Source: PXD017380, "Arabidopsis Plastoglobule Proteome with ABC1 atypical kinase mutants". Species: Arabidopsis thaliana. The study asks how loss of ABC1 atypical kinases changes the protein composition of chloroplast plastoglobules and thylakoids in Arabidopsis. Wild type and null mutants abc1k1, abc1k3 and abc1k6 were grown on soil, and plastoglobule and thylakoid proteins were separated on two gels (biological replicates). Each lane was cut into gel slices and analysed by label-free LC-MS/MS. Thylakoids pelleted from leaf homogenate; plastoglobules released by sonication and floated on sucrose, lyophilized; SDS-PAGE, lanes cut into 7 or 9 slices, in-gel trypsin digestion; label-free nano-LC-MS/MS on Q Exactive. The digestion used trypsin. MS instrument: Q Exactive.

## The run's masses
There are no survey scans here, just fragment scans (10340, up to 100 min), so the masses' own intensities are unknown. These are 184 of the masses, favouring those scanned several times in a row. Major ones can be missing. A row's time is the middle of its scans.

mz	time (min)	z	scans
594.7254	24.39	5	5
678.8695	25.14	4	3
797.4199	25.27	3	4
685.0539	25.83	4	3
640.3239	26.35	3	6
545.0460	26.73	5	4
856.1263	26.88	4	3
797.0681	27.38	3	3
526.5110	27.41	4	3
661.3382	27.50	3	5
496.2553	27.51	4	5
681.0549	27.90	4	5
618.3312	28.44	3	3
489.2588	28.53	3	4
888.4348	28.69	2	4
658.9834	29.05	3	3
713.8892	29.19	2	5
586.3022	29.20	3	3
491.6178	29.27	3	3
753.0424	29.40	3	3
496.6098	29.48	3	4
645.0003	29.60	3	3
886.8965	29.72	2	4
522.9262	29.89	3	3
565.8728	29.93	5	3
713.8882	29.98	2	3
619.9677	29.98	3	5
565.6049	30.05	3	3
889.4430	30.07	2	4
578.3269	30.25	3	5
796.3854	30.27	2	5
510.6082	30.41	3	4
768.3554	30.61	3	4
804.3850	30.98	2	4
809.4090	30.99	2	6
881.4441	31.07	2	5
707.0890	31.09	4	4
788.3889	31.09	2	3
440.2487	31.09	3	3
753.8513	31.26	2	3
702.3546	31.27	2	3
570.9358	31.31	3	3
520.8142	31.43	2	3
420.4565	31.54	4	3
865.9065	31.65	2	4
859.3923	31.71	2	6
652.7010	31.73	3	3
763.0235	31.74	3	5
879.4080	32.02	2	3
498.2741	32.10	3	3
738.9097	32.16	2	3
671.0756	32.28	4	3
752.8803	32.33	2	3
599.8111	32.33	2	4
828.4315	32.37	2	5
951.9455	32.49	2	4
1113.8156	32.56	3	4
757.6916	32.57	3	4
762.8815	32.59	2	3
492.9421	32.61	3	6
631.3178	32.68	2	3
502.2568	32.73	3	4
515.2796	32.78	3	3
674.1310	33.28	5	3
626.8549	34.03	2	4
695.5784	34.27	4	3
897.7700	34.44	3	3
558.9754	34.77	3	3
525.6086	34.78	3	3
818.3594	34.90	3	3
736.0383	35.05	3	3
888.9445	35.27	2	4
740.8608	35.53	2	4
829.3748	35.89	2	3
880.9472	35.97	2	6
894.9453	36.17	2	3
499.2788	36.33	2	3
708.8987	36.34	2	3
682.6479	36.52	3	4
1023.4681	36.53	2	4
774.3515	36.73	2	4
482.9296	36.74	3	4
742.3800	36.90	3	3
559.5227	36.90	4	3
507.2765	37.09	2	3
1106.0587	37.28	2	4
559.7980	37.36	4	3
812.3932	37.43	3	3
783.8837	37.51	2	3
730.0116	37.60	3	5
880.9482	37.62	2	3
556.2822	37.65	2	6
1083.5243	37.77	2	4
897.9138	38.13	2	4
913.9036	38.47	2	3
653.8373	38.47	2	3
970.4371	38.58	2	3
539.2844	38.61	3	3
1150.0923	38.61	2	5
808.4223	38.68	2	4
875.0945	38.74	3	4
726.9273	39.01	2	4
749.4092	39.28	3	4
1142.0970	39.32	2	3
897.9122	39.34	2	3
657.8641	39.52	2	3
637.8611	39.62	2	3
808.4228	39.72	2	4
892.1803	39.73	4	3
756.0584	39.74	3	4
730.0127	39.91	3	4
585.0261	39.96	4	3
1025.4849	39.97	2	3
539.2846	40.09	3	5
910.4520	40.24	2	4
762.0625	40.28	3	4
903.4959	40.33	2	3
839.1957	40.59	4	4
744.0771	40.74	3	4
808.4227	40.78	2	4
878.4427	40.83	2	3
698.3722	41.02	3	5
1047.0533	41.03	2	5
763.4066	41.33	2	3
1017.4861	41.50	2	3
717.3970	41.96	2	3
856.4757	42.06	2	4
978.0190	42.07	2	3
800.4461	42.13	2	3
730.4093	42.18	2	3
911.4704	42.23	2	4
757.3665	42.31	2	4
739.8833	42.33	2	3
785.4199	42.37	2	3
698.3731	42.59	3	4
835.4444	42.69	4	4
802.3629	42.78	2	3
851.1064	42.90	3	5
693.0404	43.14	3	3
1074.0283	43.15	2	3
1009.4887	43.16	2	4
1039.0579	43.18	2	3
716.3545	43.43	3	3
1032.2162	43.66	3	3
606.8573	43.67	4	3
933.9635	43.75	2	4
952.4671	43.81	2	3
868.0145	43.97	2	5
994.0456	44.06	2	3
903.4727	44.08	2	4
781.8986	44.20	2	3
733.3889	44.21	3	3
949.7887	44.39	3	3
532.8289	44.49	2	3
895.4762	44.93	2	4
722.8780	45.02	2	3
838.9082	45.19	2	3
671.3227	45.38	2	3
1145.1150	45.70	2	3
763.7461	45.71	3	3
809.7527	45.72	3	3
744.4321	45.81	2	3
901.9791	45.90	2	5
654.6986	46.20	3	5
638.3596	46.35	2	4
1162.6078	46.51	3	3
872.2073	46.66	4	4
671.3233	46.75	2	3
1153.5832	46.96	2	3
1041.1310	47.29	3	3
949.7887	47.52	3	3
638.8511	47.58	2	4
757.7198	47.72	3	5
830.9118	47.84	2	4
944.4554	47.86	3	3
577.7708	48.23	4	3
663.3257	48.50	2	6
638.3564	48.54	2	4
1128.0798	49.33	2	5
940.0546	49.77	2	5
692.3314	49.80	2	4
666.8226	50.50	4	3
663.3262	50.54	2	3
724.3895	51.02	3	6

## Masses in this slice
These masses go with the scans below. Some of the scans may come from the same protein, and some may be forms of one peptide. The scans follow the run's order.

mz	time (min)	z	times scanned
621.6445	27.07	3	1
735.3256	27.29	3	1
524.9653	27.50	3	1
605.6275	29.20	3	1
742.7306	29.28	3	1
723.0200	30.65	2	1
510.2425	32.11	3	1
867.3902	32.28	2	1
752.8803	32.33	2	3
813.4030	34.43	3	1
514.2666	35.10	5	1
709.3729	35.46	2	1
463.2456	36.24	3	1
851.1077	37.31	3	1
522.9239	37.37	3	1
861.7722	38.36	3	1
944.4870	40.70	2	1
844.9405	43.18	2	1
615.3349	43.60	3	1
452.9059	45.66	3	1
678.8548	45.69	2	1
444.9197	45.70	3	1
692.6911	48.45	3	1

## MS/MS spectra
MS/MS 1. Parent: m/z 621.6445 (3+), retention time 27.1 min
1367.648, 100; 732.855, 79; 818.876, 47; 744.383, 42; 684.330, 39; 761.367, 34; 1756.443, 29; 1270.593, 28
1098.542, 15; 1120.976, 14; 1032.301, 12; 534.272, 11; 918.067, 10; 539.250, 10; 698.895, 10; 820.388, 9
Match: IIDGPPSSSAGHPEEIEK
Estimated probability: 90%
Peak identities: 684.330 (y13++), 732.855 (y14++), 744.383 (y6), 761.367 (y15++), 818.876 (y16++), 1270.593 (y12), 1367.648 (y13)

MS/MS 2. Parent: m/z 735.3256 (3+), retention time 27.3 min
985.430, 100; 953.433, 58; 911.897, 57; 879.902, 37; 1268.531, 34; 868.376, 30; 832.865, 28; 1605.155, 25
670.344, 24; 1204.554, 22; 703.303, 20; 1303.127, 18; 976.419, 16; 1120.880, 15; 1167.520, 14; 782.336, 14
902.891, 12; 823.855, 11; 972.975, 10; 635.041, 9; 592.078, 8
Match: AYFSATSAHTC(cam)TGDGNAM(ox)VAR
Estimated probability: 90%
Peak identities: 703.303 (y13++), 782.336 (y15++), 823.855 (y16-H2O++), 832.865 (y16++), 868.376 (y17++), 879.902 (y18-CH4SO++), 902.891 (y18-H2O++), 911.897 (y18++), 953.433 (y19-CH4SO++), 976.419 (y19-H2O++), 985.430 (y19++), 1268.531 (y12)

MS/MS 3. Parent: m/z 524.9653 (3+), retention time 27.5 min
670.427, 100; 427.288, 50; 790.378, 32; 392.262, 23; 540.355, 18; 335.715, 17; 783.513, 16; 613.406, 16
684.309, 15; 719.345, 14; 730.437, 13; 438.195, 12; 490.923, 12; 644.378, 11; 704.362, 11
Match: NPDKYTALGAK(cam)IPK
Estimated probability: 35%
Peak identities: 335.715 (y6++), 392.262 (y7++), 438.195 (b4-NH3), 613.406 (y5), 670.427 (y6), 719.345 (b6), 783.513 (y7), 790.378 (b7)

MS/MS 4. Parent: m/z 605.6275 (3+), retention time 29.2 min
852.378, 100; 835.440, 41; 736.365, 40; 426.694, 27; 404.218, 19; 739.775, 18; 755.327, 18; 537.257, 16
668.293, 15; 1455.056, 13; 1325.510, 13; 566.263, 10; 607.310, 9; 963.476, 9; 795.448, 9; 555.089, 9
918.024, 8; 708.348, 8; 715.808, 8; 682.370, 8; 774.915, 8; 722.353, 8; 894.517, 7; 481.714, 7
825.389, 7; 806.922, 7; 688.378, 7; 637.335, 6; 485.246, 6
Match: GLGLHEEVQPSMDSSTK
Estimated probability: 90%
Peak identities: 404.218 (y4-H2O), 426.694 (y8++), 481.714 (y9-H2O++), 537.257 (y5), 668.293 (y6), 736.365 (b7), 755.327 (y7), 835.440 (b8), 852.378 (y8)

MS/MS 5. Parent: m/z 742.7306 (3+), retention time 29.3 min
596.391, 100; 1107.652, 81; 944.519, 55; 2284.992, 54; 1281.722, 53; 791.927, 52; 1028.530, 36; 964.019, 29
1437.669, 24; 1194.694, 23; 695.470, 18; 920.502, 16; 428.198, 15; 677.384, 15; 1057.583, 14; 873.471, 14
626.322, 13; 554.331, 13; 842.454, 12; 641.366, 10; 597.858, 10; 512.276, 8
Match: AVESGTVTEASSPSEVVPPVKR
Estimated probability: 90%
Peak identities: 512.276 (internal PSEVV), 554.331 (y10++), 596.391 (y5), 597.858 (y11++), 626.322 (b7-H2O), 641.366 (y12++), 695.470 (y6), 791.927 (y15++), 920.502 (y18++), 964.019 (y19++), 1028.530 (y20++), 1107.652 (y10), 1194.694 (y11), 1281.722 (y12)

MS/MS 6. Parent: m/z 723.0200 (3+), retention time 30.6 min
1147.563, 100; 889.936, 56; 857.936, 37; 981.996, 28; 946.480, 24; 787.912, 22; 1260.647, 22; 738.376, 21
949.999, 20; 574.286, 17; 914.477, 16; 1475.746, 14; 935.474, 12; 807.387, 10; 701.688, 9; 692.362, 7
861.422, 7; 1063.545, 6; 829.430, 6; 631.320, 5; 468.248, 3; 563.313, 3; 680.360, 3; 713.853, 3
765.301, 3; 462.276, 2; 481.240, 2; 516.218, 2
Match: GM(ox)ALGM(ox)VSQLPDKDETSISR
Estimated probability: 99%
Peak identities: 462.276 (y4), 468.248 (y8++), 563.313 (y5), 574.286 (y10++), 631.320 (y17+++), 692.362 (y6), 701.688 (p-CH4SO+++), 738.376 (y13++), 787.912 (y14++), 807.387 (y7), 829.430 (y15-CH4SO++), 857.936 (y16-CH4SO++), 861.422 (y15++), 889.936 (y16++), 914.477 (y17-CH4SO++), 935.474 (y8), 946.480 (y17++), 949.999 (y18-CH4SO++), 981.996 (y18++), 1147.563 (y10), 1260.647 (y11), 1475.746 (y13)

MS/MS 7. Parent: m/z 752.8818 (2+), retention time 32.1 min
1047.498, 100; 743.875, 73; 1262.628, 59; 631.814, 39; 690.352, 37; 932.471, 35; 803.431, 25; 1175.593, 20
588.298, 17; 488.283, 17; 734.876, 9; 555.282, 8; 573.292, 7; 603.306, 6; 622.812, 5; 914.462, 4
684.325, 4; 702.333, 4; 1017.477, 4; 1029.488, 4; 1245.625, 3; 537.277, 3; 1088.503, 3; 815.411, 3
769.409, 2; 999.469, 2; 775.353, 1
Match: EISKDEISDALER
Estimated probability: 99%
Peak identities: 488.283 (y4), 555.282 (b5-H2O), 573.292 (b5), 588.298 (y10++), 603.306 (y5), 622.812 (y11-H2O++), 631.814 (y11++), 684.325 (b6-H2O), 690.352 (y6), 702.333 (b6), 743.875 (p-H2O++), 803.431 (y7), 815.411 (b7), 914.462 (y8-H2O), 932.471 (y8), 999.469 (b9-H2O), 1017.477 (b9), 1029.488 (y9-H2O), 1047.498 (y9), 1088.503 (b10), 1175.593 (y10), 1262.628 (y11)

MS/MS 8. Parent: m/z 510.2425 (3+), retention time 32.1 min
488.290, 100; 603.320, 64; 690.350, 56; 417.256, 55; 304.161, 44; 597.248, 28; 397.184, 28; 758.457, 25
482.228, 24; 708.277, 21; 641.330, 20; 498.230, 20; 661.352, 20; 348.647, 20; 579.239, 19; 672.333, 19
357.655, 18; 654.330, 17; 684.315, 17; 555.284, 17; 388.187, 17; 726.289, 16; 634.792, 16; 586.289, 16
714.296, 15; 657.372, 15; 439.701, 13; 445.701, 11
Relative to scan 7, this peptide measures about 23.96 Da heavier. The peaks in common include that scan's y4, y5 and y6. Moved by the same mass: scan 7's b5 to 597.248, b6 to 726.289.
Match: EISKDEISDALER, carrying an aluminium ion in place of three protons (+23.958 Da) at an undetermined site
Estimated probability: 90%
Peak identities: 304.161 (y2), 417.256 (y3), 482.228 (b4), 488.290 (y4), 579.239 (b5-H2O), 586.289 (y5-NH3), 597.248 (b5), 603.320 (y5), 672.333 (y6-H2O), 690.350 (y6), 708.277 (b6-H2O), 726.289 (b6)

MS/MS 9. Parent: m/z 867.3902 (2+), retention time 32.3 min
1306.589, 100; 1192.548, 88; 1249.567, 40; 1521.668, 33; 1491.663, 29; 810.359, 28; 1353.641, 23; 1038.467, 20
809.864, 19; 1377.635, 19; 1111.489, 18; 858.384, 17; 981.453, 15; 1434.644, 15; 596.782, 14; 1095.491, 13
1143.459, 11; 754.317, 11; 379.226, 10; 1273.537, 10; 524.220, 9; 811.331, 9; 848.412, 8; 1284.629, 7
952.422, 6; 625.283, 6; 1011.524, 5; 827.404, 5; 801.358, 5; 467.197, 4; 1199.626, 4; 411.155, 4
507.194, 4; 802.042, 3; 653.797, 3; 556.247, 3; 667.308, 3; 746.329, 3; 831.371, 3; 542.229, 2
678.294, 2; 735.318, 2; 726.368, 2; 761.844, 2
Match: GGQGGAGGPGGLGGP(ox)M(ox)DFGR
Estimated probability: 60%
Peak identities: 411.155 (b6-NH3), 467.197 (b7-H2O), 524.220 (b8-H2O), 542.229 (b8), 596.782 (y12++), 625.283 (y13++), 653.797 (y14++), 678.294 (b10-H2O), 735.318 (b11-H2O), 746.329 (y17++), 754.317 (y6), 801.358 (y18-H2O++), 810.359 (y18++), 811.331 (y7), 848.412 (b12-H2O), 858.384 (p-H2O++), 981.453 (y9), 1038.467 (y10), 1095.491 (y11), 1192.548 (y12), 1249.567 (y13), 1306.589 (y14), 1377.635 (y15), 1434.644 (y16), 1491.663 (y17)

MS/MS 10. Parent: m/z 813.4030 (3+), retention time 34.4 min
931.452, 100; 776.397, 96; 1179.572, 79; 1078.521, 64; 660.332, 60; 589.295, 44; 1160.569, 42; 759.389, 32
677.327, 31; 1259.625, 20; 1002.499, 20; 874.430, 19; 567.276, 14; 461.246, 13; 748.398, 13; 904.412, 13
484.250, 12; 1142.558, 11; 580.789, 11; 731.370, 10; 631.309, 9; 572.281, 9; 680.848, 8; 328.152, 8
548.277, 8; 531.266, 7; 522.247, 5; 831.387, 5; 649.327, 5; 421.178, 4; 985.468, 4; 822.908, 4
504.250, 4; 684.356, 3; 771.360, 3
Match: SK(cam)FQEVPETGVTFGDVAGADQAK
Estimated probability: 50%
Not ruled out: (cam)-SKFQEVPETGVTFGDVAGADQAK 20%
The doubt is over which residue is modified.
Peak identities (best match): 328.152 (internal PET), 504.250 (internal FQEV), 531.266 (b4-NH3), 548.277 (b4), 572.281 (b10-NH3++), 580.789 (b10++), 589.295 (y6), 631.309 (y13-NH3++), 660.332 (y7), 677.327 (b5), 680.848 (b12++), 748.398 (a6), 759.389 (y8), 776.397 (b6), 822.908 (y17-H2O++), 831.387 (b15-H2O++), 874.430 (y9), 931.452 (y10), 985.468 (b8-NH3), 1002.499 (b8), 1078.521 (y11), 1142.558 (b10-H2O), 1160.569 (b10), 1179.572 (y12), 1259.625 (b11)

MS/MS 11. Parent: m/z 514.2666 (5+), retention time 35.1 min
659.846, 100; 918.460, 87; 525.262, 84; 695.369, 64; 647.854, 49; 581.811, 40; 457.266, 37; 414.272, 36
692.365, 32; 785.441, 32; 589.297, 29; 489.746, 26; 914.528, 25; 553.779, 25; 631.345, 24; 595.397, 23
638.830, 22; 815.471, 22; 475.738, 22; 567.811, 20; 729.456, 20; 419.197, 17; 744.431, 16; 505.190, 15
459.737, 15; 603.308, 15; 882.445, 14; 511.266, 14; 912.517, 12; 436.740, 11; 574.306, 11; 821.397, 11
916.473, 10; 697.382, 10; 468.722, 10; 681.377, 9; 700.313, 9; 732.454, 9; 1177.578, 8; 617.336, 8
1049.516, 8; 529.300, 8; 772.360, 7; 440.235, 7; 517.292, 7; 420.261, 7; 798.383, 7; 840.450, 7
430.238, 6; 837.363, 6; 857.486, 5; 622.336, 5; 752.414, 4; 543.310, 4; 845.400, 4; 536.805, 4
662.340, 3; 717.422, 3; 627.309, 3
Match: LVAYHEAGHALVGALM(ox)PEYDPVAK
Estimated probability: 90%
Peak identities: 414.272 (y4), 440.235 (b13+++), 459.737 (y8++), 489.746 (b9++), 525.262 (b10++), 529.300 (y5), 581.811 (b11++), 622.336 (b12-H2O++), 631.345 (b12++), 659.846 (b13++), 692.365 (y6), 695.369 (b14++), 821.397 (y7), 918.460 (y8), 1049.516 (b10)

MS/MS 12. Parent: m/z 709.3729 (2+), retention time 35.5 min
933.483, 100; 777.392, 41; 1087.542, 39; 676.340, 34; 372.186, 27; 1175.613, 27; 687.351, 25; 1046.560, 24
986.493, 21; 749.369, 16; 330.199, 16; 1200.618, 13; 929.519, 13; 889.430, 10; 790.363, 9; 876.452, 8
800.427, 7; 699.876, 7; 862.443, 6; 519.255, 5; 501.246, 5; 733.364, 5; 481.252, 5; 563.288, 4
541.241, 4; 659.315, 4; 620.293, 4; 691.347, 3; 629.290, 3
Match: LEEIGVTPEQFR
Estimated probability: 99%
Peak identities: 659.315 (y5-NH3), 676.340 (y5), 777.392 (y6), 876.452 (y7), 933.483 (y8), 1046.560 (y9), 1175.613 (y10)

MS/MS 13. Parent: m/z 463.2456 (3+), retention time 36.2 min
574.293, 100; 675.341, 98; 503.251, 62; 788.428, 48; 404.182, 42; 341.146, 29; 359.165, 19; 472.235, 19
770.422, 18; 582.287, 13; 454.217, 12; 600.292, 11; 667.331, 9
Match: DGSVLQLTAVDNR
Estimated probability: 99%
Peak identities: 341.146 (b4-H2O), 404.182 (y3), 454.217 (b5-H2O), 472.235 (b5), 503.251 (y4), 574.293 (y5), 582.287 (b6-H2O), 600.292 (b6), 675.341 (y6), 770.422 (y7-H2O), 788.428 (y7)

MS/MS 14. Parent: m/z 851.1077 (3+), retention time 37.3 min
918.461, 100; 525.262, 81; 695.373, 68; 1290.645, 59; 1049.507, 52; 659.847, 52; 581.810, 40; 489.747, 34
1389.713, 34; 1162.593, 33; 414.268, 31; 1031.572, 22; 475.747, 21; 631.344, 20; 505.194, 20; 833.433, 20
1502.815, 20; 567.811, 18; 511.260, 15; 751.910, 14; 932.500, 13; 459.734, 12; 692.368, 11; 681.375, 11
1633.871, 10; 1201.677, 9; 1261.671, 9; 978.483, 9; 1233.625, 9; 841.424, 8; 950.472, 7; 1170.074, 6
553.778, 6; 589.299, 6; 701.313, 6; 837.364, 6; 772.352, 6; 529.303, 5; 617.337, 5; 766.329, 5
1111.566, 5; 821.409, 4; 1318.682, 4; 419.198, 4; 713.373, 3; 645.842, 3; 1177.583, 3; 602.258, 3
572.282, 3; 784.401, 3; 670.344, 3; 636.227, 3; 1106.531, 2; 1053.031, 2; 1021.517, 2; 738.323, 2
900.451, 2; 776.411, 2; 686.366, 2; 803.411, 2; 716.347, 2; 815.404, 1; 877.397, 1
Against scan 11, this peptide measures about 16.00 Da lighter. The peaks in common include scan 11's b13++, b14++, y4, y5, y6, y7, y8 and y8++.
Match: LVAYHEAGHALVGALMPEYDPVAK
Estimated probability: 99%
Peak identities: 414.268 (y4), 459.734 (y8++), 489.747 (b9++), 505.194 (internal PEYD), 525.262 (b10++), 529.303 (y5), 581.810 (b11++), 631.344 (b12++), 659.847 (b13++), 686.366 (b14-H2O++), 692.368 (y6), 695.373 (b14++), 701.313 (internal PEYDPV), 713.373 (b6), 751.910 (b15++), 784.401 (b7), 821.409 (y7), 841.424 (b8), 900.451 (y8-H2O), 918.461 (y8), 978.483 (b9), 1049.507 (b10), 1053.031 (y20++), 1162.593 (b11), 1170.074 (y22++), 1233.625 (y11), 1261.671 (b12), 1290.645 (y12), 1318.682 (b13), 1389.713 (b14), 1502.815 (b15), 1633.871 (b16)

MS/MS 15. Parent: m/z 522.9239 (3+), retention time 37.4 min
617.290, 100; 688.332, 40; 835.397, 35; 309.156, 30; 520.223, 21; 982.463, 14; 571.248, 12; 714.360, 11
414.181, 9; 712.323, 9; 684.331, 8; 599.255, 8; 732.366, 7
Match: GQAGGLTFFAPSEER
Estimated probability: 90%
Peak identities: 617.290 (y5), 688.332 (y6), 714.360 (b8-H2O), 732.366 (b8), 835.397 (y7), 982.463 (y8)

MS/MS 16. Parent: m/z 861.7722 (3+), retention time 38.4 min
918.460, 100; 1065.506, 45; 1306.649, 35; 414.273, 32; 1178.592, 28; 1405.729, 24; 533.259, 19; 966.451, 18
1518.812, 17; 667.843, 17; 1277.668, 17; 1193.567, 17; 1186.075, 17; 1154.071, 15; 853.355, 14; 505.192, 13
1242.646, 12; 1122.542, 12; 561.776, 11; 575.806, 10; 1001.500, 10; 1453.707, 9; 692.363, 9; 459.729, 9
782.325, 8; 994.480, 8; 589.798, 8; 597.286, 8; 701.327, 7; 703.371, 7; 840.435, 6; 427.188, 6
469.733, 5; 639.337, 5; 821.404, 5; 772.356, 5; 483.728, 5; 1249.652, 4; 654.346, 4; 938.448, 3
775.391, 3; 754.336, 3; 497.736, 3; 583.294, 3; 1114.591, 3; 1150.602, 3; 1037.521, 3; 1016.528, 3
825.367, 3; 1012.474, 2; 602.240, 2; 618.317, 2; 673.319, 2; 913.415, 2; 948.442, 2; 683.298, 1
Match: LVAYH(ox)EAGHALVGALM(ox)PEYDPVAK
Estimated probability: 45%
Not ruled out: LVAYHEAGH(ox)ALVGALM(ox)PEYDPVAK 25%
The doubt is over which residue is modified.
Peak identities (best match): 414.273 (y4), 459.729 (y8++), 497.736 (b9++), 505.192 (internal PEYD), 533.259 (b10++), 589.798 (b11++), 639.337 (b12++), 667.843 (b13++), 692.363 (y6), 703.371 (b14++), 821.404 (y7), 840.435 (p-CH4SO+++), 918.460 (y8), 994.480 (b9), 1001.500 (y9-CH4SO), 1037.521 (a10), 1065.506 (b10), 1150.602 (a11), 1154.071 (y22-CH4SO++), 1178.592 (b11), 1186.075 (y22++), 1242.646 (y12-CH4SO), 1277.668 (b12), 1306.649 (y12), 1405.729 (b14), 1518.812 (b15)

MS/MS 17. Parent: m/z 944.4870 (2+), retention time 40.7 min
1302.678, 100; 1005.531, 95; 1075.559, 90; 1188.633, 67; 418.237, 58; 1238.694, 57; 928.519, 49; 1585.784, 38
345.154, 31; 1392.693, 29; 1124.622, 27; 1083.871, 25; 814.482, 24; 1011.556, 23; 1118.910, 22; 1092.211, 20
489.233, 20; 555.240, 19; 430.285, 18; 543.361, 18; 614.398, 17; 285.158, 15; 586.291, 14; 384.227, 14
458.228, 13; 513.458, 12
Match: TGADLQNLM(ox)NEAAILAAR
Estimated probability: 99%
Peak identities: 430.285 (y4), 458.228 (b5), 543.361 (y5), 586.291 (b6), 614.398 (y6), 814.482 (y8), 928.519 (y9), 1011.556 (y10-CH4SO), 1075.559 (y10), 1188.633 (y11), 1238.694 (y12-CH4SO), 1302.678 (y12)

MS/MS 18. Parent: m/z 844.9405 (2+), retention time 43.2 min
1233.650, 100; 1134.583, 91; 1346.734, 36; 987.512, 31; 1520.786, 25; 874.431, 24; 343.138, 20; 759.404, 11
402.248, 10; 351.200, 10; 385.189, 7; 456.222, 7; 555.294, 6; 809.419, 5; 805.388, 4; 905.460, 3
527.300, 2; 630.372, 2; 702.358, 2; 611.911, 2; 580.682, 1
Match: APC(pam)IVFIDEIDAVGR
Estimated probability: 90%
Peak identities: 343.138 (b3), 385.189 (internal PC(pam)I), 402.248 (y4), 456.222 (b4), 527.300 (a5), 555.294 (b5), 702.358 (b6), 759.404 (y7), 809.419 (y14++), 874.431 (y8), 987.512 (y9), 1134.583 (y10), 1233.650 (y11), 1346.734 (y12), 1520.786 (y13)

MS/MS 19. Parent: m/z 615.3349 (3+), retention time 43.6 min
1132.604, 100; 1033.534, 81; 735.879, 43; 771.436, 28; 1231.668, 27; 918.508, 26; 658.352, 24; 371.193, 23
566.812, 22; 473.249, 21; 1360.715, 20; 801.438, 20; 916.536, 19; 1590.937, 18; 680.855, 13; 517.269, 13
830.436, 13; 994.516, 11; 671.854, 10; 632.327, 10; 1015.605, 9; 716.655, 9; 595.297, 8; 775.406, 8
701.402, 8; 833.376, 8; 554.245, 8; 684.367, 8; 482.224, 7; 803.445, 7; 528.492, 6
Match: LELQEVVDFLK(cam)NPDK
Estimated probability: 60%
Not ruled out: LELQEVVDFLKNPDK(cam) 5%
The doubt is over which residue is modified.
Peak identities (best match): 371.193 (internal ELQ), 517.269 (y8++), 566.812 (y9++), 658.352 (y5), 671.854 (y11-H2O++), 680.855 (y11++), 735.879 (y12-H2O++), 771.436 (y6), 801.438 (y13++), 918.508 (y7), 1033.534 (y8), 1132.604 (y9), 1231.668 (y10), 1360.715 (y11)

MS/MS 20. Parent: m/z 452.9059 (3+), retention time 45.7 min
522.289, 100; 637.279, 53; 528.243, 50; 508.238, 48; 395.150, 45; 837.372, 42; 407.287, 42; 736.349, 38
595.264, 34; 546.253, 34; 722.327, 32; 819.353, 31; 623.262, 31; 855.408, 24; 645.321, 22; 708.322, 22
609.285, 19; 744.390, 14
Match: LELQEVVDFLK + an aluminium ion in place of three protons (+23.958 Da) (site open)
Estimated probability: 40%
Peak identities: 395.150 (internal E(al)LQ), 508.238 (b4), 522.289 (y4), 609.285 (a5), 637.279 (b5), 736.349 (b6)

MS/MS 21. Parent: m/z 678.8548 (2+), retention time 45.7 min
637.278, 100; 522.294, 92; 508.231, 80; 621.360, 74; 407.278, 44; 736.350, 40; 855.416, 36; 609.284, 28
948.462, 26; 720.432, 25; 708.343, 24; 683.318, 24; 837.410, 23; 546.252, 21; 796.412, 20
Match: LELQEVVDFLK plus an aluminium ion in place of three protons (+23.958 Da), site not determined
Estimated probability: 40%
Peak identities: 508.231 (b4), 522.294 (y4), 609.284 (a5), 621.360 (y5), 637.278 (b5), 720.432 (y6), 736.350 (b6)

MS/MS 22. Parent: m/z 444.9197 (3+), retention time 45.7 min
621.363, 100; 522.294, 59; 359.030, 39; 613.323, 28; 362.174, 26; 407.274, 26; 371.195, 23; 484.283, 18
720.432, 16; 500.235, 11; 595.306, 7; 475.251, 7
Match: LELQEVVDFLK
Estimated probability: 90%
Peak identities: 362.174 (internal VDF), 371.195 (internal ELQ), 484.283 (b4), 500.235 (internal ELQE), 522.294 (y4), 595.306 (b5-H2O), 613.323 (b5), 621.363 (y5), 720.432 (y6)

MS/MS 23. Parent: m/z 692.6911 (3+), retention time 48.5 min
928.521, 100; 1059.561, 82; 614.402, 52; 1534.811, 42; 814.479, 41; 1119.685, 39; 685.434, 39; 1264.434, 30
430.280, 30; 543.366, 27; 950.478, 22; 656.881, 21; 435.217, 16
Relative to scan 17, this peptide measures about 188.09 Da heavier. Recurring here: scan 17's y4, y5, y6, y8 and y9.
Match: GFTGADLQNLMNEAAILAAR
Estimated probability: 90%
Peak identities: 430.280 (y4), 543.366 (y5), 614.402 (y6), 685.434 (y7), 814.479 (y8), 928.521 (y9), 1059.561 (y10)

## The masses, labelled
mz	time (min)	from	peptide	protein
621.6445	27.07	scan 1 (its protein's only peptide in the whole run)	IIDGPPSSSAGHPEEIEK	PFP-BETA2 (rests on one peptide)
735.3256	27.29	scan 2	AYFSATSAHTC(cam)TGDGNAM(ox)VAR	SDH1-1 (or a close relative)
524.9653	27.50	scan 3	NPDKYTALGAK(cam)IPK (only a guess)	FTSH5 (or a close relative), if the peptide is right
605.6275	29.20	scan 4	GLGLHEEVQPSMDSSTK	FTSH4
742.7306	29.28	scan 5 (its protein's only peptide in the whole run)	AVESGTVTEASSPSEVVPPVKR	ABC1 (rests on one peptide)
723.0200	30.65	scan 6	GM(ox)ALGM(ox)VSQLPDKDETSISR	FTSH4
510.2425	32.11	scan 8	EISKDEISDALER with an aluminium ion in place of three protons (+23.958 Da) (unlocalised)	FTSH5 (or a close relative)
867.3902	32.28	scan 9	GGQGGAGGPGGLGGP(ox)M(ox)DFGR (uncertain)	FTSH5, if the peptide is right
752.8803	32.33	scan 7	EISKDEISDALER	FTSH5 (or a close relative)
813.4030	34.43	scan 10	SK(cam)FQEVPETGVTFGDVAGADQAK (only a guess)	FTSH5, if the peptide is right
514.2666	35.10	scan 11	LVAYHEAGHALVGALM(ox)PEYDPVAK	FTSH5 (or a close relative)
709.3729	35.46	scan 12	LEEIGVTPEQFR	At5g14430
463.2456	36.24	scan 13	DGSVLQLTAVDNR	FTSH5
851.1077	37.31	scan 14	LVAYHEAGHALVGALMPEYDPVAK	FTSH5 (or a close relative)
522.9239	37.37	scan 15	GQAGGLTFFAPSEER	FTSH5 (or a close relative)
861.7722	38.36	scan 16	LVAYH(ox)EAGHALVGALM(ox)PEYDPVAK (only a guess)	FTSH5 (or a close relative), if the peptide is right
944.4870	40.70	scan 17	TGADLQNLM(ox)NEAAILAAR	FTSH5 (or a close relative)
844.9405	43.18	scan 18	APC(pam)IVFIDEIDAVGR	FTSH5 (or a close relative)
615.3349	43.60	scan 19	LELQEVVDFLK(cam)NPDK (uncertain)	FTSH5 (or a close relative), if the peptide is right
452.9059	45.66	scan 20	LELQEVVDFLK with an aluminium ion in place of three protons (+23.958 Da); the site is not settled (only a guess)	FTSH5 (or a close relative), if the peptide is right
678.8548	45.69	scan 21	LELQEVVDFLK + an aluminium ion in place of three protons (+23.958 Da) (site open) (only a guess)	FTSH5 (or a close relative), if the peptide is right
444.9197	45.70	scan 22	LELQEVVDFLK	FTSH5 (or a close relative)
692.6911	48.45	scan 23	GFTGADLQNLMNEAAILAAR	FTSH5 (or a close relative)

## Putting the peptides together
- Scans 4 and 6: 2 peptides of ATP-dependent zinc metalloprotease FTSH 4, mitochondrial (FTSH4, O80983). These scans cover residues 209-225 and 512-531 of its 717 residues.
- Scans 7, 8, 11, 13, 14, 15, 17, 18, 22 and 23: 8 peptides of ATP-dependent zinc metalloprotease FTSH 5, chloroplastic (FTSH5, Q9FH02). These scans cover residues 146-158, 260-270, 342-356, 453-472, 477-489, 508-531 and 538-552 of its 704 residues. 7 of the peptides could also come from a close relative. Scans 3, 9, 10, 16, 19, 20 and 21 may belong here too.